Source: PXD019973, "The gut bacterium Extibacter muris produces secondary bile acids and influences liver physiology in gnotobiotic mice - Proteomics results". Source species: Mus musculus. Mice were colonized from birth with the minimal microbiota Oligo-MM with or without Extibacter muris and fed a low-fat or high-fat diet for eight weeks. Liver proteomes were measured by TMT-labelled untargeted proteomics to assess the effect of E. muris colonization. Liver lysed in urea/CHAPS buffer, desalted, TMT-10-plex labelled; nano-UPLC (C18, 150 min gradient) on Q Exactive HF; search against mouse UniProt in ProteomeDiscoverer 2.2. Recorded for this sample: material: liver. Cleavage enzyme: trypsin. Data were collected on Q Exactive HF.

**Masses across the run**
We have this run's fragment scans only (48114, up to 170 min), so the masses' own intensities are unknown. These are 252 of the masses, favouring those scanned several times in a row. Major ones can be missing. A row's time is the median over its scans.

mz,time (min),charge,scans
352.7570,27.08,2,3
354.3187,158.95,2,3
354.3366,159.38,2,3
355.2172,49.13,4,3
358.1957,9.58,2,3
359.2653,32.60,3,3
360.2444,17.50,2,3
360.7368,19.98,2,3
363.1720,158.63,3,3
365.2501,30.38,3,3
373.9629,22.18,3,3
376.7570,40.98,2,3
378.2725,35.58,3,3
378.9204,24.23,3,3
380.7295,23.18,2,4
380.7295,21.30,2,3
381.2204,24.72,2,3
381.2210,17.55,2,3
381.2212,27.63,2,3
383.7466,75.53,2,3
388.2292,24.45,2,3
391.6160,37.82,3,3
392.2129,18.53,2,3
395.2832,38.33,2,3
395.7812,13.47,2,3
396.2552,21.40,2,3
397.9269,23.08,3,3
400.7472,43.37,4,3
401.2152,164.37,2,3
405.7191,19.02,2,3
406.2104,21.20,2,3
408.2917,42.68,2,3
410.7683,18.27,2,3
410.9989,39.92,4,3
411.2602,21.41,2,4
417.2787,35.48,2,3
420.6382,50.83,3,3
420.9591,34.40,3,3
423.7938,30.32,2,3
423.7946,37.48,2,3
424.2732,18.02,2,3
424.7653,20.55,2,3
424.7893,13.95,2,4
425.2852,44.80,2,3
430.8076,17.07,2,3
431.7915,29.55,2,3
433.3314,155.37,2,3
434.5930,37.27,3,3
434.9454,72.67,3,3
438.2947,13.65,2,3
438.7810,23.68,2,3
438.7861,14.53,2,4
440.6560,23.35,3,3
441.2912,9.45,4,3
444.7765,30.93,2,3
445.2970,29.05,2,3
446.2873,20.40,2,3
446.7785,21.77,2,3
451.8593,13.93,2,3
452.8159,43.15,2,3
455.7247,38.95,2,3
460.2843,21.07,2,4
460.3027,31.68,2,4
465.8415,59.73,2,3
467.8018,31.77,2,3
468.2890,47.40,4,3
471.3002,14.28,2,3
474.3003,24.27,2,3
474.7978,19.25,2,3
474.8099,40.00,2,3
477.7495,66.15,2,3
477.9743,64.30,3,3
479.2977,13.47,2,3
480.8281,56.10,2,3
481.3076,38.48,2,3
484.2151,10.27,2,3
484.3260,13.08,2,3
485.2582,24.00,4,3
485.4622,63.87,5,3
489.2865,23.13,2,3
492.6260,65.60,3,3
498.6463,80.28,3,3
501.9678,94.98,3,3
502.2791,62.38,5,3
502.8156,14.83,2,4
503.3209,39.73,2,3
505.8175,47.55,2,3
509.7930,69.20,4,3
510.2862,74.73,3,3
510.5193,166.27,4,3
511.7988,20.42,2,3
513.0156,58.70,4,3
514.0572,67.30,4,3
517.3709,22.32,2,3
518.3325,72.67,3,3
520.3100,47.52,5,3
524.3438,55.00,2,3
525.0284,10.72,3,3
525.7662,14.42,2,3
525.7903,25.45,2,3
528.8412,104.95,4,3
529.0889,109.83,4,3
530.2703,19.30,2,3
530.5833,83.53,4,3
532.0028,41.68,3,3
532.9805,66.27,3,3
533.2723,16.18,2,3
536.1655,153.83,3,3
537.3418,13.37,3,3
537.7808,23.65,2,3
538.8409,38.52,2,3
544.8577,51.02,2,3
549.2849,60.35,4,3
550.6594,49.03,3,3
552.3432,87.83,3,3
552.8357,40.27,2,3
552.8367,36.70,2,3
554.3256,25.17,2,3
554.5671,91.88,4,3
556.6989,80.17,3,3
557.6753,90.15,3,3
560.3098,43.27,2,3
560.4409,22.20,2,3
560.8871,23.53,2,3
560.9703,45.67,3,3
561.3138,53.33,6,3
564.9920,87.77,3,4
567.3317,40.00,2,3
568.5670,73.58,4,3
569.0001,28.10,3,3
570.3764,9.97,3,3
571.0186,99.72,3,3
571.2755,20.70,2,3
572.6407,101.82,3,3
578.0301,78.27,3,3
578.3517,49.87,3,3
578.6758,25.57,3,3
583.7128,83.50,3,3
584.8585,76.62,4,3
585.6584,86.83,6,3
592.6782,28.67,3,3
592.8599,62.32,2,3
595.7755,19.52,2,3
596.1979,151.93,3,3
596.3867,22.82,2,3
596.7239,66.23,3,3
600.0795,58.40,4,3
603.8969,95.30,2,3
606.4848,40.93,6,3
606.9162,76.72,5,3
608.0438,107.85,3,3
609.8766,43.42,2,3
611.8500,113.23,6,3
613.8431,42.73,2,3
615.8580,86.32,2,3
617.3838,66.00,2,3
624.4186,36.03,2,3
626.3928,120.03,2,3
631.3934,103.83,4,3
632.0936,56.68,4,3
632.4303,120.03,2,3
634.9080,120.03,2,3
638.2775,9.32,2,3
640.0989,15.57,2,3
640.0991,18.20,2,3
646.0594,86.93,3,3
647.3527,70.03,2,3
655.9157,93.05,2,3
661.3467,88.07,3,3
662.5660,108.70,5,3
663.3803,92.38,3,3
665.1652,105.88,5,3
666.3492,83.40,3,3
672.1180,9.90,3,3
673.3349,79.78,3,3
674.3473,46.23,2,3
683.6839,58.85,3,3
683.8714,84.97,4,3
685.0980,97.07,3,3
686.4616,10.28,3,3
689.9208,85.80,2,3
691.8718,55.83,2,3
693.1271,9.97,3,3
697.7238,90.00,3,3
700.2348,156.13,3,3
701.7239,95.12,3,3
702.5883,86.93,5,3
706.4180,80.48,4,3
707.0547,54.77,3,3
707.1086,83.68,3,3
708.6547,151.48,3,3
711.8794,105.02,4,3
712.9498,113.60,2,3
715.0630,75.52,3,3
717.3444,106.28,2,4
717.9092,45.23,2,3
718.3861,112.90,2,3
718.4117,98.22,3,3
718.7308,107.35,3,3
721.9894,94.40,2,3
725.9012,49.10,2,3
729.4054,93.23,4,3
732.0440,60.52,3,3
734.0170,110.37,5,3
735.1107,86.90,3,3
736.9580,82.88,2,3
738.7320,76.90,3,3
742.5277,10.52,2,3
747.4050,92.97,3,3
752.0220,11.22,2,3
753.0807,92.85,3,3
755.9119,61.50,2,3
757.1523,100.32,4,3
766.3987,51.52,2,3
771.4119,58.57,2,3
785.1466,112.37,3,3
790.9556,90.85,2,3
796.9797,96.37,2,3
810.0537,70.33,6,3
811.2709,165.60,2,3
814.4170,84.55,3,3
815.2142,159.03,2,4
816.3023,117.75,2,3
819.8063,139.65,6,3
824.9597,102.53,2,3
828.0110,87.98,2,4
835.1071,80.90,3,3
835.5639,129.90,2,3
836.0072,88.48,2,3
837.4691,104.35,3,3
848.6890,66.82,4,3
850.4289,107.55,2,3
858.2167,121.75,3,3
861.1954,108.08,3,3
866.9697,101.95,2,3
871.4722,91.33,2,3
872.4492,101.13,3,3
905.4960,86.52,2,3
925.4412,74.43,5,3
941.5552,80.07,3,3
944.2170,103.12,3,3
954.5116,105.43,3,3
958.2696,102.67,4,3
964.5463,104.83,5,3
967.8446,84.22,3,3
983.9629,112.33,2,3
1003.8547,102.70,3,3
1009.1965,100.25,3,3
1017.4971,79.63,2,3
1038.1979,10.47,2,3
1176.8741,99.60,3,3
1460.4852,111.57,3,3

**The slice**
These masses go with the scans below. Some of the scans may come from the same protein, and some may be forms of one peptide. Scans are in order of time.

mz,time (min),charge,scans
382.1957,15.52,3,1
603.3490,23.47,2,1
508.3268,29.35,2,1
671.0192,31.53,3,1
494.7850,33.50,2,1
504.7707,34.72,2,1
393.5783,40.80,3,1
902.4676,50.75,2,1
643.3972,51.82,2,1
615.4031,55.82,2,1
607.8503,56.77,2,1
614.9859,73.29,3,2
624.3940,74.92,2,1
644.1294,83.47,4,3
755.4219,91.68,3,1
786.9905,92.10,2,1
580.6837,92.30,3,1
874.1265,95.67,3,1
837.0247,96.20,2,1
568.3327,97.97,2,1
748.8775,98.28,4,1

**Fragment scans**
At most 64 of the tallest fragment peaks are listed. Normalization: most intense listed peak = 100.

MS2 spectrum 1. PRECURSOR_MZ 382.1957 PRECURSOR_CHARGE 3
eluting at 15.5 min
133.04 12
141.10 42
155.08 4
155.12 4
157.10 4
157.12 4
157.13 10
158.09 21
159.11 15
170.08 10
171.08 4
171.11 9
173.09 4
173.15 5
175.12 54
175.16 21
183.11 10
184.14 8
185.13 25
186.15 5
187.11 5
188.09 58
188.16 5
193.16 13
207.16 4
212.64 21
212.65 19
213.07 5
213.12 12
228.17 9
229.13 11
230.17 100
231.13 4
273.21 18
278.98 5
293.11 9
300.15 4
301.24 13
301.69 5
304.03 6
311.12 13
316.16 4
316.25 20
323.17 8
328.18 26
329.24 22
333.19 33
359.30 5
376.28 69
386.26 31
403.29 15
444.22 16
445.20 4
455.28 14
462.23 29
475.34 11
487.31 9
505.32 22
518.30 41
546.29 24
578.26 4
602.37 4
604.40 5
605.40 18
Likeliest peptide: [TMT6plex]-VGC[Carbamidomethyl]HESAR [0.99]
Protein: NF-kappa-B essential modulator (Ikbkg, O88522)
Ion assignments:
133.04 12 C(cam) immonium
141.10 42 none
155.08 4 none
155.12 4 none
157.10 4 none
157.12 4 none
157.13 10 none
158.09 21 y1-NH3
159.11 15 none
170.08 10 none
171.08 4 none
171.11 9 none
173.09 4 none
173.15 5 none
175.12 54 y1
175.16 21 none
183.11 10 none
184.14 8 none
185.13 25 none
186.15 5 none
187.11 5 none
188.09 58 none
188.16 5 none
193.16 13 none
207.16 4 none
212.64 21 none
212.65 19 none
213.07 5 none
213.12 12 none
228.17 9 none
229.13 11 y2-NH3
230.17 100 cleaved tag
231.13 4 none
273.21 18 none
278.98 5 none
293.11 9 none
300.15 4 y5++
301.24 13 a1
301.69 5 none
304.03 6 none
311.12 13 none
316.16 4 y3-NH3
316.25 20 none
323.17 8 none
328.18 26 none
329.24 22 b1
333.19 33 y3
359.30 5 none
376.28 69 none
386.26 31 b2
403.29 15 none
444.22 16 y4-H2O
445.20 4 y4-NH3
455.28 14 none
462.23 29 y4
475.34 11 none
487.31 9 none
505.32 22 none
518.30 41 a3
546.29 24 b3
578.26 4 none
602.37 4 none
604.40 5 none
605.40 18 none

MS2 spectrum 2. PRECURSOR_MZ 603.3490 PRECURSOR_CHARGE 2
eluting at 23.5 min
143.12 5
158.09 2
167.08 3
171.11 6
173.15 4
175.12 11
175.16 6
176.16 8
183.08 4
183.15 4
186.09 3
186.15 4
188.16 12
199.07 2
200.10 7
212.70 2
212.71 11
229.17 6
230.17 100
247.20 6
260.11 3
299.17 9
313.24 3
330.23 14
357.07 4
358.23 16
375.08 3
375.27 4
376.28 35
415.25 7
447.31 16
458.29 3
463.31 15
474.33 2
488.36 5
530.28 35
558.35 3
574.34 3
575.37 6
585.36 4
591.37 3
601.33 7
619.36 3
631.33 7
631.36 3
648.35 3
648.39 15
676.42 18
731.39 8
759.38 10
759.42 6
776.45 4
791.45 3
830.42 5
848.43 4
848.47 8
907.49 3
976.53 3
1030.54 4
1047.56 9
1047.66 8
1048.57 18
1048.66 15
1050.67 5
Likeliest peptide: [TMT6plex]-QGDTQAK[TMT6plex] [0.99]
Protein: Hepatocyte growth factor-regulated tyrosine kinase substrate (Hgs, Q99LI8)
Ion assignments:
143.12 5 none
158.09 2 none
167.08 3 none
171.11 6 none
173.15 4 none
175.12 11 none
175.16 6 none
176.16 8 none
183.08 4 none
183.15 4 none
186.09 3 none
186.15 4 none
188.16 12 none
199.07 2 none
200.10 7 none
212.70 2 none
212.71 11 none
229.17 6 none
230.17 100 cleaved tag
247.20 6 none
260.11 3 none
299.17 9 none
313.24 3 none
330.23 14 a1
357.07 4 none
358.23 16 b1
375.08 3 none
375.27 4 none
376.28 35 y1
415.25 7 b2
447.31 16 y2
458.29 3 none
463.31 15 none
474.33 2 none
488.36 5 none
530.28 35 b3
558.35 3 y3-NH3
574.34 3 none
575.37 6 y3
585.36 4 none
591.37 3 none
601.33 7 none
619.36 3 none
631.33 7 b4
631.36 3 none
648.35 3 none
648.39 15 none
676.42 18 y4
731.39 8 a5
759.38 10 b5
759.42 6 none
776.45 4 none
791.45 3 y5
830.42 5 b6
848.43 4 none
848.47 8 y6
907.49 3 none
976.53 3 none
1030.54 4 none
1047.56 9 none
1047.66 8 none
1048.57 18 none
1048.66 15 none
1050.67 5 none

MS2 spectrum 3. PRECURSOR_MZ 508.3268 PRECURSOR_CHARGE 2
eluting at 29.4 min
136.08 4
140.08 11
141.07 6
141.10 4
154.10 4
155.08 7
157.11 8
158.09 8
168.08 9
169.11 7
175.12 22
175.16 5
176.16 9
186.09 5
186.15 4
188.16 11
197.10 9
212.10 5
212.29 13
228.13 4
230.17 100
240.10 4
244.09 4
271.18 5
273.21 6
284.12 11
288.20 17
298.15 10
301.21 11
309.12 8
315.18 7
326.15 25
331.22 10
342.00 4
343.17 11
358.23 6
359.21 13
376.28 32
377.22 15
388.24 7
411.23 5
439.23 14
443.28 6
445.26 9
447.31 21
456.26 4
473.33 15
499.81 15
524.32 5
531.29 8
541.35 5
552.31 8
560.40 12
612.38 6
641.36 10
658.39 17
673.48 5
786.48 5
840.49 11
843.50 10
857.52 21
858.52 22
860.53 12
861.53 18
Likeliest peptide: RGEIIAK[TMT6plex] [0.95]
Protein: Heterogeneous nuclear ribonucleoprotein M (Hnrnpm, Q9D0E1)
Ion assignments:
136.08 4 none
140.08 11 none
141.07 6 none
141.10 4 none
154.10 4 none
155.08 7 none
157.11 8 none
158.09 8 none
168.08 9 none
169.11 7 none
175.12 22 none
175.16 5 none
176.16 9 none
186.09 5 none
186.15 4 none
188.16 11 none
197.10 9 b2-NH3
212.10 5 none
212.29 13 none
228.13 4 none
230.17 100 cleaved tag
240.10 4 none
244.09 4 none
271.18 5 none
273.21 6 none
284.12 11 none
288.20 17 none
298.15 10 none
301.21 11 none
309.12 8 none
315.18 7 a3
326.15 25 b3-NH3
331.22 10 none
342.00 4 none
343.17 11 b3
358.23 6 none
359.21 13 none
376.28 32 y1
377.22 15 none
388.24 7 none
411.23 5 none
439.23 14 b4-NH3
443.28 6 none
445.26 9 none
447.31 21 y2
456.26 4 b4
473.33 15 none
499.81 15 precursor-NH3++
524.32 5 none
531.29 8 none
541.35 5 none
552.31 8 b5-NH3
560.40 12 y3
612.38 6 none
641.36 10 none
658.39 17 none
673.48 5 y4
786.48 5 none
840.49 11 none
843.50 10 none
857.52 21 none
858.52 22 none
860.53 12 none
861.53 18 none

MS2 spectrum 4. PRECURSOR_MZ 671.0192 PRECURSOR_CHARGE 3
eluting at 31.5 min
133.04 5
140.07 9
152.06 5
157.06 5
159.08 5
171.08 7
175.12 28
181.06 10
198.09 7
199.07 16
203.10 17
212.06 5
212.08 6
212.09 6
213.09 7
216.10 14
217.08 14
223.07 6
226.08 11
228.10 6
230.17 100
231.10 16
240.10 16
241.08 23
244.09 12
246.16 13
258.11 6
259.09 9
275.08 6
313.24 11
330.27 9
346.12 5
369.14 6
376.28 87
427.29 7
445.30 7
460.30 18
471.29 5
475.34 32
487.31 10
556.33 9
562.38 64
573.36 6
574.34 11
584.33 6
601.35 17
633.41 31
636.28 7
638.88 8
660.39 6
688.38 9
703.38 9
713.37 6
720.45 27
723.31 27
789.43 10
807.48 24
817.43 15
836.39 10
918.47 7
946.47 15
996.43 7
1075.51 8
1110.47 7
Likeliest peptide: unidentified

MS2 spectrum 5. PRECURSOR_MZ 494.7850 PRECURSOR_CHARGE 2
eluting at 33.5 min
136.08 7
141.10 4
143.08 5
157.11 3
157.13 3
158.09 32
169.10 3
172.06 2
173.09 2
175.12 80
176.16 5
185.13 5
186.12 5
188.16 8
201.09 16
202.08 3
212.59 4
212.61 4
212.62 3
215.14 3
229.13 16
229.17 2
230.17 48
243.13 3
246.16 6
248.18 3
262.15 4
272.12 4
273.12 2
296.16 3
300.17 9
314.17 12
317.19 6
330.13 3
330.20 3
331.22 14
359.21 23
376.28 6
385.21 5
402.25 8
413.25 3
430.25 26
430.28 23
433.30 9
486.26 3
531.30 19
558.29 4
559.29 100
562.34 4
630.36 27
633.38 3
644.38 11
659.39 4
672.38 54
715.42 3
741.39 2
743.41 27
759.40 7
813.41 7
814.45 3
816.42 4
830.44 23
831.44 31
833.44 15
Likeliest peptide: [TMT6plex]-EAELAAR [0.99]
Protein: Protein NDRG2 (Ndrg2, Q9QYG0)
Ion assignments:
136.08 7 none
141.10 4 none
143.08 5 internal AA
157.11 3 y1-H2O
157.13 3 internal LA-CO
158.09 32 y1-NH3
169.10 3 none
172.06 2 none
173.09 2 internal AE-CO
175.12 80 y1
176.16 5 none
185.13 5 internal LA
186.12 5 none
188.16 8 none
201.09 16 internal AE
202.08 3 none
212.59 4 none
212.61 4 none
212.62 3 none
215.14 3 internal EL-CO
229.13 16 y2-NH3
229.17 2 none
230.17 48 cleaved tag
243.13 3 internal EL
246.16 6 y2
248.18 3 none
262.15 4 none
272.12 4 none
273.12 2 none
296.16 3 internal AEL-H2O
300.17 9 y3-NH3
314.17 12 internal AEL
317.19 6 y3
330.13 3 none
330.20 3 none
331.22 14 a1
359.21 23 b1
376.28 6 none
385.21 5 internal AELA
402.25 8 a2
413.25 3 y4-NH3
430.25 26 b2
430.28 23 y4
433.30 9 none
486.26 3 none
531.30 19 a3
558.29 4 none
559.29 100 b3
562.34 4 none
630.36 27 y6
633.38 3 none
644.38 11 a4
659.39 4 none
672.38 54 b4
715.42 3 a5
741.39 2 none
743.41 27 b5
759.40 7 none
813.41 7 none
814.45 3 b6
816.42 4 none
830.44 23 none
831.44 31 none
833.44 15 none

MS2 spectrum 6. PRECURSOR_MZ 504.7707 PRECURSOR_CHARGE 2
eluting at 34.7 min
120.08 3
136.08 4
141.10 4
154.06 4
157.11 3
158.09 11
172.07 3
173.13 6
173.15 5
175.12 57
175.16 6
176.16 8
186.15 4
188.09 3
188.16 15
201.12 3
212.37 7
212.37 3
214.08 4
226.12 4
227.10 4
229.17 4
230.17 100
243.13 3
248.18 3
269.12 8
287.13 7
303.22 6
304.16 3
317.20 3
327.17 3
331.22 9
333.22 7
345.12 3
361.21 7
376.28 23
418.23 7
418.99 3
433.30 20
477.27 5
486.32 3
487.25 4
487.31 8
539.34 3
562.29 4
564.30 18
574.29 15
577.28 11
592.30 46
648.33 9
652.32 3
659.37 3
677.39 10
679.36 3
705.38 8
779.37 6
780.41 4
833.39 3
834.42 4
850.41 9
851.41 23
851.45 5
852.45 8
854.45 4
Likeliest peptide: [TMT6plex]-MGSSIER [0.95]
Protein: Heterogeneous nuclear ribonucleoprotein M (Hnrnpm, Q9D0E1)
Ion assignments:
120.08 3 none
136.08 4 none
141.10 4 none
154.06 4 none
157.11 3 y1-H2O
158.09 11 y1-NH3
172.07 3 none
173.13 6 none
173.15 5 none
175.12 57 y1
175.16 6 none
176.16 8 none
186.15 4 none
188.09 3 none
188.16 15 none
201.12 3 none
212.37 7 none
212.37 3 none
214.08 4 none
226.12 4 none
227.10 4 none
229.17 4 none
230.17 100 cleaved tag
243.13 3 none
248.18 3 none
269.12 8 none
287.13 7 y2-NH3
303.22 6 none
304.16 3 y2
317.20 3 none
327.17 3 none
331.22 9 none
333.22 7 a1
345.12 3 none
361.21 7 b1
376.28 23 none
418.23 7 b2
418.99 3 none
433.30 20 none
477.27 5 a3
486.32 3 none
487.25 4 b3-H2O
487.31 8 none
539.34 3 none
562.29 4 none
564.30 18 a4
574.29 15 b4-H2O
577.28 11 none
592.30 46 b4
648.33 9 y6
652.32 3 none
659.37 3 none
677.39 10 a5
679.36 3 none
705.38 8 b5
779.37 6 none
780.41 4 none
833.39 3 none
834.42 4 b6
850.41 9 none
851.41 23 none
851.45 5 none
852.45 8 none
854.45 4 none

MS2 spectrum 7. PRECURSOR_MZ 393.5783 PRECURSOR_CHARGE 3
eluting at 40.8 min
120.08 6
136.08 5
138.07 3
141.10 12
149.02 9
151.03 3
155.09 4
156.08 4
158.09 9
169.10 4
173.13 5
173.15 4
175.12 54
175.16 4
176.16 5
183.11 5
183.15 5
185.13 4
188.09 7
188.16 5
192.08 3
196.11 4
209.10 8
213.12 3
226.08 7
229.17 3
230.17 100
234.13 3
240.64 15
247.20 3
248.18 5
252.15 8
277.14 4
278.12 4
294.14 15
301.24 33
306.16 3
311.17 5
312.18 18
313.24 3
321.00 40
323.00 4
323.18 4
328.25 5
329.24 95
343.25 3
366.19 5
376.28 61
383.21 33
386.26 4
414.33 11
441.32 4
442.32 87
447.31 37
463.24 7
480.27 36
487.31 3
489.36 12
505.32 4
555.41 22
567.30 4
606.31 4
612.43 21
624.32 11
Likeliest peptide: [TMT6plex]-VILGSPAHR [0.99]
Protein: Serine protease HTRA2, mitochondrial (Htra2, Q9JIY5)
Ion assignments:
120.08 6 none
136.08 5 none
138.07 3 none
141.10 12 internal PA-CO
149.02 9 none
151.03 3 none
155.09 4 none
156.08 4 none
158.09 9 y1-NH3
169.10 4 internal PA
173.13 5 none
173.15 4 none
175.12 54 y1
175.16 4 none
176.16 5 none
183.11 5 none
183.15 5 none
185.13 4 none
188.09 7 none
188.16 5 none
192.08 3 none
196.11 4 none
209.10 8 internal AH
213.12 3 none
226.08 7 none
229.17 3 none
230.17 100 cleaved tag
234.13 3 none
240.64 15 y4++
247.20 3 none
248.18 5 none
252.15 8 none
277.14 4 none
278.12 4 none
294.14 15 none
301.24 33 a1
306.16 3 internal PAH
311.17 5 none
312.18 18 y2
313.24 3 none
321.00 40 none
323.00 4 none
323.18 4 none
328.25 5 none
329.24 95 b1
343.25 3 none
366.19 5 y3-NH3
376.28 61 none
383.21 33 y3
386.26 4 none
414.33 11 a2
441.32 4 none
442.32 87 b2
447.31 37 none
463.24 7 y4-NH3
480.27 36 y4
487.31 3 none
489.36 12 none
505.32 4 none
555.41 22 b3
567.30 4 y5
606.31 4 y6-H2O
612.43 21 b4
624.32 11 y6

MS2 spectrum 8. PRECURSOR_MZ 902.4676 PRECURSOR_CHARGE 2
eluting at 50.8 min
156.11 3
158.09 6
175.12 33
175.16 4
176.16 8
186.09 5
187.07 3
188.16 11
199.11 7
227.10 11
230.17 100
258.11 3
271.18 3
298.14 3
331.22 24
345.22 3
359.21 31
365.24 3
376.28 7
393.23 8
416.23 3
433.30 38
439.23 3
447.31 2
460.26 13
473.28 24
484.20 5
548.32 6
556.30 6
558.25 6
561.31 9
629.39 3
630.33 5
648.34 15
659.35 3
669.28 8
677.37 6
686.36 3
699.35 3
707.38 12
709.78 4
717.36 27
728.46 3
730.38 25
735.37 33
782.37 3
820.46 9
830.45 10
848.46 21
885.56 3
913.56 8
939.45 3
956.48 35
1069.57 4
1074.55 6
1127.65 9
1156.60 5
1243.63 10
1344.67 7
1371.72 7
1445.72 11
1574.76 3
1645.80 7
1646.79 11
Likeliest peptide: [TMT6plex]-ETTSSIPEAGEGQIR [0.99]
Protein: Iron-sulfur cluster assembly 2 homolog, mitochondrial (Isca2, Q9DCB8)
Ion assignments:
156.11 3 none
158.09 6 y1-NH3
175.12 33 y1
175.16 4 none
176.16 8 none
186.09 5 internal GQ
187.07 3 internal GE
188.16 11 none
199.11 7 internal PE-CO
227.10 11 internal PE
230.17 100 cleaved tag
258.11 3 internal EAG
271.18 3 y2-NH3
298.14 3 internal PEA
331.22 24 a1
345.22 3 none
359.21 31 b1
365.24 3 none
376.28 7 none
393.23 8 none
416.23 3 none
433.30 38 none
439.23 3 none
447.31 2 none
460.26 13 b2
473.28 24 y4
484.20 5 internal PEAGE
548.32 6 none
556.30 6 none
558.25 6 none
561.31 9 b3
629.39 3 none
630.33 5 b4-H2O
648.34 15 b4
659.35 3 y6
669.28 8 none
677.37 6 none
686.36 3 none
699.35 3 none
707.38 12 a5
709.78 4 none
717.36 27 b5-H2O
728.46 3 none
730.38 25 y7
735.37 33 b5
782.37 3 none
820.46 9 a6
830.45 10 b6-H2O
848.46 21 b6
885.56 3 none
913.56 8 none
939.45 3 y9-NH3
956.48 35 y9
1069.57 4 y10
1074.55 6 b8
1127.65 9 none
1156.60 5 y11
1243.63 10 y12
1344.67 7 y13
1371.72 7 none
1445.72 11 y14
1574.76 3 none
1645.80 7 none
1646.79 11 none

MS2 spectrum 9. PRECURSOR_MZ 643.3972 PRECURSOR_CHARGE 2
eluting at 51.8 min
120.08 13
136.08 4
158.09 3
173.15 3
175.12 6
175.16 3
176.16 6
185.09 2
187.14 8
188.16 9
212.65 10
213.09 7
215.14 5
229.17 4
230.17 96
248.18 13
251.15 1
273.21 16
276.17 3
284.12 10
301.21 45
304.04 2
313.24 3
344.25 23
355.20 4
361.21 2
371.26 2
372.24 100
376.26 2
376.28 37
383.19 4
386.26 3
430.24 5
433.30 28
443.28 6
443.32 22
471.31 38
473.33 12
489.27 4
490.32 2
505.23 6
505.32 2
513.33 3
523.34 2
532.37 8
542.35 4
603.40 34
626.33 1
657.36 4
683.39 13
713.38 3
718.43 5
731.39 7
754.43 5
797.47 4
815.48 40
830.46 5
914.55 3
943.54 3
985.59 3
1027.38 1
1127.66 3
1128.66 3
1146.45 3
Likeliest peptide: [TMT6plex]-AAVPDAVGK[TMT6plex] [0.99]
Protein: Sodium/potassium-transporting ATPase subunit alpha-1 (Atp1a1, Q8VDN2) (or a close relative)
Ion assignments:
120.08 13 none
136.08 4 none
158.09 3 none
173.15 3 none
175.12 6 none
175.16 3 none
176.16 6 none
185.09 2 internal PD-CO
187.14 8 none
188.16 9 none
212.65 10 none
213.09 7 internal PD
215.14 5 none
229.17 4 none
230.17 96 cleaved tag
248.18 13 none
251.15 1 none
273.21 16 a1
276.17 3 none
284.12 10 internal PDA
301.21 45 b1
304.04 2 none
313.24 3 none
344.25 23 a2
355.20 4 none
361.21 2 none
371.26 2 none
372.24 100 b2
376.26 2 none
376.28 37 y1
383.19 4 internal AVPD
386.26 3 none
430.24 5 none
433.30 28 y2
443.28 6 none
443.32 22 a3
471.31 38 b3
473.33 12 none
489.27 4 none
490.32 2 none
505.23 6 none
505.32 2 none
513.33 3 none
523.34 2 none
532.37 8 y3
542.35 4 none
603.40 34 y4
626.33 1 none
657.36 4 none
683.39 13 b5
713.38 3 none
718.43 5 y5
731.39 7 none
754.43 5 b6
797.47 4 y6-H2O
815.48 40 y6
830.46 5 none
914.55 3 y7
943.54 3 none
985.59 3 y8
1027.38 1 none
1127.66 3 none
1128.66 3 none
1146.45 3 none

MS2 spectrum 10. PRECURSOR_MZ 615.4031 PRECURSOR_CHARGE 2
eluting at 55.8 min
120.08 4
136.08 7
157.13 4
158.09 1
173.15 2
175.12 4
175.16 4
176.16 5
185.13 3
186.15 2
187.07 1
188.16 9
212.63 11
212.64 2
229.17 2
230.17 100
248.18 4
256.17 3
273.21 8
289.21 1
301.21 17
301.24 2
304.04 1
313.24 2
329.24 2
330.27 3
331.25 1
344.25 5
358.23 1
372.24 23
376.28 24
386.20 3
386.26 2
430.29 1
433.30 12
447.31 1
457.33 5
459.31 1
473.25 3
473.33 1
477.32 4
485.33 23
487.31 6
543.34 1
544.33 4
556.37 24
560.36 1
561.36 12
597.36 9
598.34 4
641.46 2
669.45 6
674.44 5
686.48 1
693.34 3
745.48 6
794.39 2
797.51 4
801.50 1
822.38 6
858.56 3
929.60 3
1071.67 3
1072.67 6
Likeliest peptide: [TMT6plex]-AALAIQGK[TMT6plex] [0.99]
Protein: Purkinje cell protein 4-like protein 1 (Pcp4l1, Q6W8Q3)
Ion assignments:
120.08 4 none
136.08 7 none
157.13 4 internal AL-CO
158.09 1 none
173.15 2 none
175.12 4 none
175.16 4 none
176.16 5 none
185.13 3 internal AL
186.15 2 none
187.07 1 none
188.16 9 none
212.63 11 none
212.64 2 none
229.17 2 none
230.17 100 cleaved tag
248.18 4 none
256.17 3 internal ALA
273.21 8 a1
289.21 1 none
301.21 17 b1
301.24 2 none
304.04 1 none
313.24 2 none
329.24 2 none
330.27 3 none
331.25 1 none
344.25 5 a2
358.23 1 none
372.24 23 b2
376.28 24 y1
386.20 3 none
386.26 2 none
430.29 1 none
433.30 12 y2
447.31 1 none
457.33 5 a3
459.31 1 none
473.25 3 none
473.33 1 none
477.32 4 none
485.33 23 b3
487.31 6 none
543.34 1 y3-H2O
544.33 4 y3-NH3
556.37 24 b4
560.36 1 none
561.36 12 y3
597.36 9 none
598.34 4 none
641.46 2 a5
669.45 6 b5
674.44 5 y4
686.48 1 none
693.34 3 none
745.48 6 y5
794.39 2 none
797.51 4 b6
801.50 1 none
822.38 6 none
858.56 3 y6
929.60 3 y7
1071.67 3 none
1072.67 6 none

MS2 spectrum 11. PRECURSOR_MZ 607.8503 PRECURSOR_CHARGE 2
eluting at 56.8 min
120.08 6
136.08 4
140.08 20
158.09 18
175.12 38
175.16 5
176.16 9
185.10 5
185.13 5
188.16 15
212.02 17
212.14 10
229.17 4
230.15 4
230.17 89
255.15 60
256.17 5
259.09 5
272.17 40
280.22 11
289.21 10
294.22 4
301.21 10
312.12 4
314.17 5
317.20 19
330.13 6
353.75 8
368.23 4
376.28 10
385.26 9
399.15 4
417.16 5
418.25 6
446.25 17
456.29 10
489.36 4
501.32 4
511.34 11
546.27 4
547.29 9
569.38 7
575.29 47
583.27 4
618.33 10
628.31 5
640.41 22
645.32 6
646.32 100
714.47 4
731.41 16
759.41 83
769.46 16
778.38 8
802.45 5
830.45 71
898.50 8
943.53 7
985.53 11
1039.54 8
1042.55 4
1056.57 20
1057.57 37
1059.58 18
Likeliest peptide: [TMT6plex]-SEEALALPR [0.99]
Protein: Bifunctional epoxide hydrolase 2 (Ephx2, P34914)
Ion assignments:
120.08 6 none
136.08 4 none
140.08 20 none
158.09 18 y1-NH3
175.12 38 y1
175.16 5 none
176.16 9 none
185.10 5 none
185.13 5 internal AL
188.16 15 none
212.02 17 none
212.14 10 none
229.17 4 none
230.15 4 none
230.17 89 cleaved tag
255.15 60 y2-NH3
256.17 5 internal ALA
259.09 5 internal EE
272.17 40 y2
280.22 11 none
289.21 10 a1
294.22 4 none
301.21 10 none
312.12 4 internal EEA-H2O
314.17 5 internal EAL
317.20 19 b1
330.13 6 internal EEA
353.75 8 none
368.23 4 y3-NH3
376.28 10 none
385.26 9 y3
399.15 4 none
417.16 5 none
418.25 6 a2
446.25 17 b2
456.29 10 y4
489.36 4 none
501.32 4 none
511.34 11 none
546.27 4 none
547.29 9 a3
569.38 7 y5
575.29 47 b3
583.27 4 none
618.33 10 a4
628.31 5 b4-H2O
640.41 22 y6
645.32 6 none
646.32 100 b4
714.47 4 none
731.41 16 a5
759.41 83 b5
769.46 16 y7
778.38 8 none
802.45 5 a6
830.45 71 b6
898.50 8 y8
943.53 7 b7
985.53 11 none
1039.54 8 none
1042.55 4 none
1056.57 20 none
1057.57 37 none
1059.58 18 none

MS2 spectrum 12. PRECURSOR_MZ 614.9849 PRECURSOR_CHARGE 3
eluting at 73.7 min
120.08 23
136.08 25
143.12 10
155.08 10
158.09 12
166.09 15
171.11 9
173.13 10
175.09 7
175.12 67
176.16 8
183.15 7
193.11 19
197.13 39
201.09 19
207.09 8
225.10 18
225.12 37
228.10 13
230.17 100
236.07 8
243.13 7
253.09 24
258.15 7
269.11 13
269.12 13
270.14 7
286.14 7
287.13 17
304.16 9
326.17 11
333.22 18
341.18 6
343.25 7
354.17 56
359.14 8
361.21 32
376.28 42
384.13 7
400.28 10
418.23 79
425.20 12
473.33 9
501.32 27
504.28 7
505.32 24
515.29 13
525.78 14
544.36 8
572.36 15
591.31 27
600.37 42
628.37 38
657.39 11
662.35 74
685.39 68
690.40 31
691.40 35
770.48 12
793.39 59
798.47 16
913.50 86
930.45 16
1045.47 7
Likeliest peptide: [TMT6plex]-MGPLGLDHMASSIER [0.99]
Protein: Heterogeneous nuclear ribonucleoprotein M (Hnrnpm, Q9D0E1)
Ion assignments:
120.08 23 none
136.08 25 none
143.12 10 internal LG-CO
155.08 10 internal GP
158.09 12 y1-NH3
166.09 15 none
171.11 9 internal LG
173.13 10 none
175.09 7 none
175.12 67 y1
176.16 8 none
183.15 7 none
193.11 19 none
197.13 39 none
201.09 19 none
207.09 8 none
225.10 18 internal DH-CO
225.12 37 internal IE-H2O
228.10 13 none
230.17 100 cleaved tag
236.07 8 none
243.13 7 internal IE
253.09 24 internal DH
258.15 7 none
269.11 13 internal HM
269.12 13 none
270.14 7 none
286.14 7 internal GLD
287.13 17 y2-NH3
304.16 9 y2
326.17 11 none
333.22 18 a1
341.18 6 none
343.25 7 none
354.17 56 none
359.14 8 none
361.21 32 b1
376.28 42 none
384.13 7 internal DHM
400.28 10 none
418.23 79 b2
425.20 12 none
473.33 9 none
501.32 27 none
504.28 7 y4
505.32 24 none
515.29 13 b3
525.78 14 b8++
544.36 8 none
572.36 15 none
591.31 27 y5
600.37 42 a4
628.37 38 b4
657.39 11 a5
662.35 74 y6
685.39 68 b5
690.40 31 none
691.40 35 none
770.48 12 a6
793.39 59 y7
798.47 16 b6
913.50 86 b7
930.45 16 y8
1045.47 7 y9

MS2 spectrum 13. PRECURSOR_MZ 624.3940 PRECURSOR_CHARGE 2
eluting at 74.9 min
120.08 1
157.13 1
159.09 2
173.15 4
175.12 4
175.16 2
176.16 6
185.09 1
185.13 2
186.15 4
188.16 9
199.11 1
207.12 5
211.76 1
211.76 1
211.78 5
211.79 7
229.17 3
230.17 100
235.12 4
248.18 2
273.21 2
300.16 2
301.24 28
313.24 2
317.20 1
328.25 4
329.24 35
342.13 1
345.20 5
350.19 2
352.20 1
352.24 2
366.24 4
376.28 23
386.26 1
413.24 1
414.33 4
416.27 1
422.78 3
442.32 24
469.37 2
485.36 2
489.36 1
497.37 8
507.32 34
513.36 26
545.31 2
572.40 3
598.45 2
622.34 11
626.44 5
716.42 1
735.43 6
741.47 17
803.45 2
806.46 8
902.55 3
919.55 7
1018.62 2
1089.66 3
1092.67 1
Likeliest peptide: [TMT6plex]-VLAIDMK[TMT6plex] [0.99]
Protein: Bifunctional epoxide hydrolase 2 (Ephx2, P34914)
Ion assignments:
120.08 1 none
157.13 1 internal LA-CO
159.09 2 none
173.15 4 none
175.12 4 none
175.16 2 none
176.16 6 none
185.09 1 none
185.13 2 internal LA
186.15 4 none
188.16 9 none
199.11 1 none
207.12 5 none
211.76 1 none
211.76 1 none
211.78 5 none
211.79 7 none
229.17 3 none
230.17 100 cleaved tag
235.12 4 none
248.18 2 none
273.21 2 none
300.16 2 internal AID
301.24 28 a1
313.24 2 none
317.20 1 none
328.25 4 none
329.24 35 b1
342.13 1 none
345.20 5 none
350.19 2 none
352.20 1 none
352.24 2 none
366.24 4 none
376.28 23 y1
386.26 1 none
413.24 1 internal LAID
414.33 4 a2
416.27 1 none
422.78 3 none
442.32 24 b2
469.37 2 none
485.36 2 a3
489.36 1 none
497.37 8 none
507.32 34 y2
513.36 26 b3
545.31 2 none
572.40 3 none
598.45 2 a4
622.34 11 y3
626.44 5 b4
716.42 1 none
735.43 6 y4
741.47 17 b5
803.45 2 none
806.46 8 y5
902.55 3 none
919.55 7 y6
1018.62 2 none
1089.66 3 none
1092.67 1 none

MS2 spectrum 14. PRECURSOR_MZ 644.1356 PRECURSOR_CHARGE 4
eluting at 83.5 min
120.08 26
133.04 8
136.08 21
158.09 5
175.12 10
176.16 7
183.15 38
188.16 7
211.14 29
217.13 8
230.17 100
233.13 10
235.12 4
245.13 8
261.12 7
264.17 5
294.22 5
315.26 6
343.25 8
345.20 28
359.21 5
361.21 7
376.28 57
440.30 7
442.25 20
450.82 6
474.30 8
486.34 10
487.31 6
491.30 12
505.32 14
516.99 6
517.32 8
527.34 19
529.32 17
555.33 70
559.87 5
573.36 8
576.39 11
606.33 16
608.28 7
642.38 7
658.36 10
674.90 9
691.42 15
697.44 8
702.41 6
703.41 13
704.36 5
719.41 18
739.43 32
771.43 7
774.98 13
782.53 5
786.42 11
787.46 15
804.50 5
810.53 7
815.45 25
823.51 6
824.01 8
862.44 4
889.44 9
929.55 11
Likeliest peptide: [TMT6plex]-DPIPYLPPLEK[TMT6plex]LPHEK[TMT6plex] [0.99]
Protein: U1 small nuclear ribonucleoprotein 70 kDa (Snrnp70, Q62376)
Ion assignments:
120.08 26 none
133.04 8 none
136.08 21 Y immonium
158.09 5 none
175.12 10 none
176.16 7 none
183.15 38 none
188.16 7 none
211.14 29 none
217.13 8 none
230.17 100 cleaved tag
233.13 10 none
235.12 4 none
245.13 8 none
261.12 7 none
264.17 5 none
294.22 5 none
315.26 6 none
343.25 8 none
345.20 28 b1
359.21 5 none
361.21 7 y4-H2O++
376.28 57 y1
440.30 7 none
442.25 20 b2
450.82 6 none
474.30 8 none
486.34 10 none
487.31 6 y2-H2O
491.30 12 none
505.32 14 y2
516.99 6 y9+++
517.32 8 y9+++ 13C
527.34 19 a3
529.32 17 none
555.33 70 b3
559.87 5 none
573.36 8 none
576.39 11 none
606.33 16 none
608.28 7 none
642.38 7 y3
658.36 10 none
674.90 9 none
691.42 15 none
697.44 8 internal PLEK[TMT6plex]
702.41 6 none
703.41 13 none
704.36 5 none
719.41 18 none
739.43 32 y4
771.43 7 none
774.98 13 y9++
782.53 5 none
786.42 11 none
787.46 15 a5
804.50 5 none
810.53 7 internal PLEK[TMT6plex]L
815.45 25 b5
823.51 6 y10++
824.01 8 y10++ 13C
862.44 4 none
889.44 9 none
929.55 11 none

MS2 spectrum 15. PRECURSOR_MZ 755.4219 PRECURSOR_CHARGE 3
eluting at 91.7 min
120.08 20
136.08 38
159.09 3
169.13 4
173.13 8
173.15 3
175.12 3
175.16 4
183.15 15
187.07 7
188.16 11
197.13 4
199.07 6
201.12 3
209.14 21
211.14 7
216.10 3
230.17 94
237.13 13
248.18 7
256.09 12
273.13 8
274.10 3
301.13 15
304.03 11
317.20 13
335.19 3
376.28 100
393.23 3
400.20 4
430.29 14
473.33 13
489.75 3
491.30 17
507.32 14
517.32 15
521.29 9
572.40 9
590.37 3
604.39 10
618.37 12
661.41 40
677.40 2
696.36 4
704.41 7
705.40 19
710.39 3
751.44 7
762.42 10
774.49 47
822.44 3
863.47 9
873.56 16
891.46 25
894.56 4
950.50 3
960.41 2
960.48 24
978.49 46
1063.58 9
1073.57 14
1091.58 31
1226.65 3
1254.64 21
Likeliest peptide: [TMT6plex]-SLSTSGESLYHVLGLDK[TMT6plex] [0.99]
Protein: DnaJ homolog subfamily C member 5 (Dnajc5, P60904)
Ion assignments:
120.08 20 none
136.08 38 Y immonium
159.09 3 none
169.13 4 none
173.13 8 internal LS-CO
173.15 3 none
175.12 3 none
175.16 4 none
183.15 15 none
187.07 7 internal GE
188.16 11 none
197.13 4 none
199.07 6 none
201.12 3 internal LS
209.14 21 internal HV-CO
211.14 7 none
216.10 3 none
230.17 94 cleaved tag
237.13 13 internal HV
248.18 7 none
256.09 12 internal SGE-H2O
273.13 8 internal YH-CO
274.10 3 internal SGE
301.13 15 internal YH
304.03 11 none
317.20 13 b1
335.19 3 none
376.28 100 y1
393.23 3 none
400.20 4 internal YHV
430.29 14 b2
473.33 13 none
489.75 3 none
491.30 17 y2
507.32 14 none
517.32 15 b3
521.29 9 none
572.40 9 none
590.37 3 a4
604.39 10 y3
618.37 12 b4
661.41 40 y4
677.40 2 a5
696.36 4 b11++
704.41 7 none
705.40 19 b5
710.39 3 none
751.44 7 none
762.42 10 b6
774.49 47 y5
822.44 3 none
863.47 9 a7
873.56 16 y6
891.46 25 b7
894.56 4 none
950.50 3 a8
960.41 2 none
960.48 24 b8-H2O
978.49 46 b8
1063.58 9 a9
1073.57 14 b9-H2O
1091.58 31 b9
1226.65 3 a10
1254.64 21 b10

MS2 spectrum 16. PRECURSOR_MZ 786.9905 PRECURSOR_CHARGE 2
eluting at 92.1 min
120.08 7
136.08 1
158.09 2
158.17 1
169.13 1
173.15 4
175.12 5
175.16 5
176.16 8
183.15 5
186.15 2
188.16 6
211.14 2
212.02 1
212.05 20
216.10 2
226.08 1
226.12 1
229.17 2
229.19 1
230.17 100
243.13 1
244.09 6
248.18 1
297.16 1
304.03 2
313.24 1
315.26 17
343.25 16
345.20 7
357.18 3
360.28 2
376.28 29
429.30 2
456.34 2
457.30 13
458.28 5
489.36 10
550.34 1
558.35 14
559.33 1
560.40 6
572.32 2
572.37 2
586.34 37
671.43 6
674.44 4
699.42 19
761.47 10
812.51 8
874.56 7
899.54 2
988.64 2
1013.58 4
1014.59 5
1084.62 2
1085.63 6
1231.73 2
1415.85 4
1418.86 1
Likeliest peptide: [TMT6plex]-INEILSNALK[TMT6plex] [0.99]
Protein: Heterogeneous nuclear ribonucleoprotein M (Hnrnpm, Q9D0E1)
Ion assignments:
120.08 7 none
136.08 1 none
158.09 2 none
158.17 1 none
169.13 1 none
173.15 4 none
175.12 5 none
175.16 5 none
176.16 8 none
183.15 5 none
186.15 2 none
188.16 6 none
211.14 2 none
212.02 1 none
212.05 20 none
216.10 2 internal NE-CO
226.08 1 internal NE-H2O
226.12 1 none
229.17 2 none
229.19 1 none
230.17 100 cleaved tag
243.13 1 internal EI
244.09 6 internal NE
248.18 1 none
297.16 1 none
304.03 2 none
313.24 1 none
315.26 17 a1
343.25 16 b1
345.20 7 none
357.18 3 internal NEI
360.28 2 none
376.28 29 y1
429.30 2 a2
456.34 2 none
457.30 13 b2
458.28 5 none
489.36 10 y2
550.34 1 none
558.35 14 a3
559.33 1 none
560.40 6 y3
572.32 2 none
572.37 2 none
586.34 37 b3
671.43 6 a4
674.44 4 y4
699.42 19 b4
761.47 10 y5
812.51 8 b5
874.56 7 y6
899.54 2 b6
988.64 2 none
1013.58 4 b7
1014.59 5 none
1084.62 2 b8
1085.63 6 none
1231.73 2 none
1415.85 4 none
1418.86 1 none

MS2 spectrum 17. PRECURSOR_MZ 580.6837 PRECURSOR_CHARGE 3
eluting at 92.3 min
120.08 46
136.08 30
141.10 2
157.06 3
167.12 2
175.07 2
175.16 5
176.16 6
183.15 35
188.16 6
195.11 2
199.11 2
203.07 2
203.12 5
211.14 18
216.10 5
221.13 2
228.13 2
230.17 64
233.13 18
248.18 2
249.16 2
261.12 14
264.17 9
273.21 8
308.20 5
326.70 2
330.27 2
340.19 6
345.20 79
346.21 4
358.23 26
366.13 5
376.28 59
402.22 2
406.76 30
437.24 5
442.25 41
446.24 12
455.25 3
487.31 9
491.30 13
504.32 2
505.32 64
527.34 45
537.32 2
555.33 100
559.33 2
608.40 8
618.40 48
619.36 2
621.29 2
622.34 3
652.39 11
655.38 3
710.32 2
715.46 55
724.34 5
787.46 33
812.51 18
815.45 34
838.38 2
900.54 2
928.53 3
Relative to scan 14, this peptide measures about 833.48 Da lighter. The peaks in common include scan 14's b1, b2, b3, b5, y1 and y2. Moved by the same mass, divided by the ion's charge: that scan's y9++ to 358.23 (y4++ here), y10++ to 406.76 (y5++ here).
Likeliest peptide: [TMT6plex]-DPIPYLPPLEK[TMT6plex] [0.99]
Protein: U1 small nuclear ribonucleoprotein 70 kDa (Snrnp70, Q62376)
Ion assignments:
120.08 46 none
136.08 30 Y immonium
141.10 2 none
157.06 3 none
167.12 2 internal PP-CO
175.07 2 none
175.16 5 none
176.16 6 none
183.15 35 internal PI-CO
188.16 6 none
195.11 2 internal PP
199.11 2 none
203.07 2 none
203.12 5 none
211.14 18 internal PI
216.10 5 none
221.13 2 none
228.13 2 none
230.17 64 cleaved tag
233.13 18 internal PY-CO
248.18 2 none
249.16 2 none
261.12 14 internal PY
264.17 9 none
273.21 8 none
308.20 5 internal PIP
326.70 2 none
330.27 2 none
340.19 6 internal PLE
345.20 79 b1
346.21 4 none
358.23 26 y4++
366.13 5 none
376.28 59 y1
402.22 2 none
406.76 30 y5++
437.24 5 internal PPLE
442.25 41 b2
446.24 12 none
455.25 3 none
487.31 9 y2-H2O
491.30 13 none
504.32 2 none
505.32 64 y2
527.34 45 a3
537.32 2 b3-H2O
555.33 100 b3
559.33 2 none
608.40 8 none
618.40 48 y3
619.36 2 none
621.29 2 none
622.34 3 none
652.39 11 b4
655.38 3 none
710.32 2 none
715.46 55 y4
724.34 5 none
787.46 33 a5
812.51 18 y5
815.45 34 b5
838.38 2 none
900.54 2 a6
928.53 3 b6

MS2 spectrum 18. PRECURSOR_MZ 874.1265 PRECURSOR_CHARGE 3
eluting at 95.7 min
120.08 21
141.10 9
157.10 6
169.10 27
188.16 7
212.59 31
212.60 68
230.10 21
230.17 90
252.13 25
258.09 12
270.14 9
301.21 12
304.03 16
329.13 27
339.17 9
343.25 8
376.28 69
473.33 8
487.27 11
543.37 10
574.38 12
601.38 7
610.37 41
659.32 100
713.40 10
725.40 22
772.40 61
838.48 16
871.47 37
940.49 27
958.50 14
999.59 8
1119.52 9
Likeliest peptide: [TMT6plex]-AADGDLVSPATQPC[Carbamidomethyl]AVLDSFK[TMT6plex] [0.99]
Protein: Gamma-taxilin (Txlng, Q8BHN1)
Ion assignments:
120.08 21 F immonium
141.10 9 internal PA-CO
157.10 6 none
169.10 27 internal PA
188.16 7 none
212.59 31 none
212.60 68 none
230.10 21 internal PC[Carbamidomethyl]-CO
230.17 90 cleaved tag
252.13 25 internal PAT-H2O
258.09 12 internal PC[Carbamidomethyl]
270.14 9 internal PAT
301.21 12 b1
304.03 16 none
329.13 27 internal PC[Carbamidomethyl]A
339.17 9 none
343.25 8 none
376.28 69 y1
473.33 8 none
487.27 11 b3
543.37 10 none
574.38 12 none
601.38 7 none
610.37 41 y3
659.32 100 b5
713.40 10 none
725.40 22 y4
772.40 61 b6
838.48 16 y5
871.47 37 b7
940.49 27 b8-H2O
958.50 14 b8
999.59 8 none
1119.52 9 none

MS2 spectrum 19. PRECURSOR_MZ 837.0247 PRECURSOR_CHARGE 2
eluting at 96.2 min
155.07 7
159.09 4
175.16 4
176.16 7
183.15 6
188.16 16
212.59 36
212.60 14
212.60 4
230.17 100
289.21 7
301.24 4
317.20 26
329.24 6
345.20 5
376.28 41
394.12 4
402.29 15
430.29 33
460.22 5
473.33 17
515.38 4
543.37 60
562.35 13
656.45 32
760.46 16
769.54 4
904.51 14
Likeliest peptide: [TMT6plex]-SLLLIGSPTWK[TMT6plex] [0.99]
Protein: Phosphatidylinositol-glycan-specific phospholipase D (Gpld1, O70362)
Ion assignments:
155.07 7 none
159.09 4 W immonium
175.16 4 none
176.16 7 none
183.15 6 none
188.16 16 none
212.59 36 none
212.60 14 none
212.60 4 none
230.17 100 cleaved tag
289.21 7 a1
301.24 4 none
317.20 26 b1
329.24 6 none
345.20 5 none
376.28 41 y1
394.12 4 none
402.29 15 a2
430.29 33 b2
460.22 5 none
473.33 17 none
515.38 4 a3
543.37 60 b3
562.35 13 y2
656.45 32 b4
760.46 16 y4
769.54 4 b5
904.51 14 y6

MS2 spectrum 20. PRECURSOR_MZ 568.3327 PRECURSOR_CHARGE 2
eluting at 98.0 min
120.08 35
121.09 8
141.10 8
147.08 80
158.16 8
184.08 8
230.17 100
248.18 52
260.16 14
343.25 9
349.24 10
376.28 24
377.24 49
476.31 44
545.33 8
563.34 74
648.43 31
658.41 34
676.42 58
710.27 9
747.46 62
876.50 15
Likeliest peptide: [TMT6plex]-FVSLAELQ [0.99]
Protein: Epoxide hydrolase 1 (Ephx1, Q9D379)
Ion assignments:
120.08 35 F immonium
121.09 8 none
141.10 8 none
147.08 80 y1
158.16 8 none
184.08 8 none
230.17 100 cleaved tag
248.18 52 none
260.16 14 y2
343.25 9 none
349.24 10 a1
376.28 24 none
377.24 49 b1
476.31 44 b2
545.33 8 b3-H2O
563.34 74 b3
648.43 31 a4
658.41 34 b4-H2O
676.42 58 b4
710.27 9 none
747.46 62 b5
876.50 15 b6

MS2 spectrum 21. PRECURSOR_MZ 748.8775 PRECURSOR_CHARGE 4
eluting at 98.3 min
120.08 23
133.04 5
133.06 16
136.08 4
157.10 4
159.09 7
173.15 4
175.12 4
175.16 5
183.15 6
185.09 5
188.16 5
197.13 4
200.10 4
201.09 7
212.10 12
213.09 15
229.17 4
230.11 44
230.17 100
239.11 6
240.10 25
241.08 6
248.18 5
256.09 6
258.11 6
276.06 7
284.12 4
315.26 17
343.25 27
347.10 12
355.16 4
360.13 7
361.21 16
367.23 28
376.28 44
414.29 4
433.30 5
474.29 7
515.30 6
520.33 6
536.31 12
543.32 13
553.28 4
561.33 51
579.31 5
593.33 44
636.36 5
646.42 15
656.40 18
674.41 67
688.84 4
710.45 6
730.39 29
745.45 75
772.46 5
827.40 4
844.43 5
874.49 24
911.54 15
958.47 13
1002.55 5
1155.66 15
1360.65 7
Likeliest peptide: [TMT6plex]-MLSLAEQQLVDC[Carbamidomethyl]AQAFNNHGC[Carbamidomethyl]K[TMT6plex] [0.99]
Protein: Pro-cathepsin H (Ctsh, P49935)
Ion assignments:
120.08 23 F immonium
133.04 5 C(cam) immonium
133.06 16 none
136.08 4 none
157.10 4 none
159.09 7 none
173.15 4 none
175.12 4 none
175.16 5 none
183.15 6 none
185.09 5 none
188.16 5 none
197.13 4 none
200.10 4 internal AQ
201.09 7 internal AE
212.10 12 none
213.09 15 none
229.17 4 none
230.11 44 internal EQ-CO
230.17 100 cleaved tag
239.11 6 none
240.10 25 internal EQ-H2O
241.08 6 none
248.18 5 none
256.09 6 none
258.11 6 internal EQ
276.06 7 internal DC[Carbamidomethyl]
284.12 4 none
315.26 17 none
343.25 27 none
347.10 12 internal DC[Carbamidomethyl]A
355.16 4 none
360.13 7 internal C[Carbamidomethyl]AQ
361.21 16 b1
367.23 28 none
376.28 44 y1
414.29 4 none
433.30 5 none
474.29 7 b2
515.30 6 none
520.33 6 none
536.31 12 y2
543.32 13 b3-H2O
553.28 4 y7++
561.33 51 b3
579.31 5 none
593.33 44 y3
636.36 5 none
646.42 15 a4
656.40 18 b4-H2O
674.41 67 b4
688.84 4 none
710.45 6 none
730.39 29 y4
745.45 75 b5
772.46 5 none
827.40 4 y5-NH3
844.43 5 y5
874.49 24 b6
911.54 15 none
958.47 13 y6
1002.55 5 b7
1155.66 15 none
1360.65 7 none

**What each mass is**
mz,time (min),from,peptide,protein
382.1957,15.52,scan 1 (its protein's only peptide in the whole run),[TMT6plex]-VGC[Carbamidomethyl]HESAR,Ikbkg (rests on one peptide)
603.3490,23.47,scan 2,[TMT6plex]-QGDTQAK[TMT6plex],Hgs
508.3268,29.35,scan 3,RGEIIAK[TMT6plex],Hnrnpm
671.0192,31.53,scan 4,unknown,-
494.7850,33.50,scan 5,[TMT6plex]-EAELAAR,Ndrg2
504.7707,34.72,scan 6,[TMT6plex]-MGSSIER,Hnrnpm
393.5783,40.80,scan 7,[TMT6plex]-VILGSPAHR,Htra2
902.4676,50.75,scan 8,[TMT6plex]-ETTSSIPEAGEGQIR,Isca2
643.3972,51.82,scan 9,[TMT6plex]-AAVPDAVGK[TMT6plex],Atp1a1 (or a close relative)
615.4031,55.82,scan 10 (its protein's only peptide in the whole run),[TMT6plex]-AALAIQGK[TMT6plex],Pcp4l1 (rests on one peptide)
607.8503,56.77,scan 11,[TMT6plex]-SEEALALPR,Ephx2
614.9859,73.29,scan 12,[TMT6plex]-MGPLGLDHMASSIER,Hnrnpm
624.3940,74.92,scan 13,[TMT6plex]-VLAIDMK[TMT6plex],Ephx2
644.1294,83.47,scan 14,[TMT6plex]-DPIPYLPPLEK[TMT6plex]LPHEK[TMT6plex],Snrnp70
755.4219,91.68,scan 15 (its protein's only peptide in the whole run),[TMT6plex]-SLSTSGESLYHVLGLDK[TMT6plex],Dnajc5 (rests on one peptide)
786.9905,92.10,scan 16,[TMT6plex]-INEILSNALK[TMT6plex],Hnrnpm
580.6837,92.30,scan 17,[TMT6plex]-DPIPYLPPLEK[TMT6plex],Snrnp70
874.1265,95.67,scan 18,[TMT6plex]-AADGDLVSPATQPC[Carbamidomethyl]AVLDSFK[TMT6plex],Txlng
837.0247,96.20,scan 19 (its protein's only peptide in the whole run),[TMT6plex]-SLLLIGSPTWK[TMT6plex],Gpld1 (rests on one peptide)
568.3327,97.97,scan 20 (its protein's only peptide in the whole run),[TMT6plex]-FVSLAELQ,Ephx1 (rests on one peptide)
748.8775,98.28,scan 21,[TMT6plex]-MLSLAEQQLVDC[Carbamidomethyl]AQAFNNHGC[Carbamidomethyl]K[TMT6plex],Ctsh

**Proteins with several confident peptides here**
- Scans 3, 6, 12 and 16: 4 peptides of Heterogeneous nuclear ribonucleoprotein M (Hnrnpm, Q9D0E1). These scans cover residues 371-387 and 449-470 of its 729 residues.
- Scans 11 and 13: 2 peptides of Bifunctional epoxide hydrolase 2 (Ephx2, P34914). These scans cover residues 26-34 and 286-292 of its 554 residues.
- Scans 14 and 17: 2 peptides of U1 small nuclear ribonucleoprotein 70 kDa (Snrnp70, Q62376). These scans cover residues 17-32 of its 448 residues.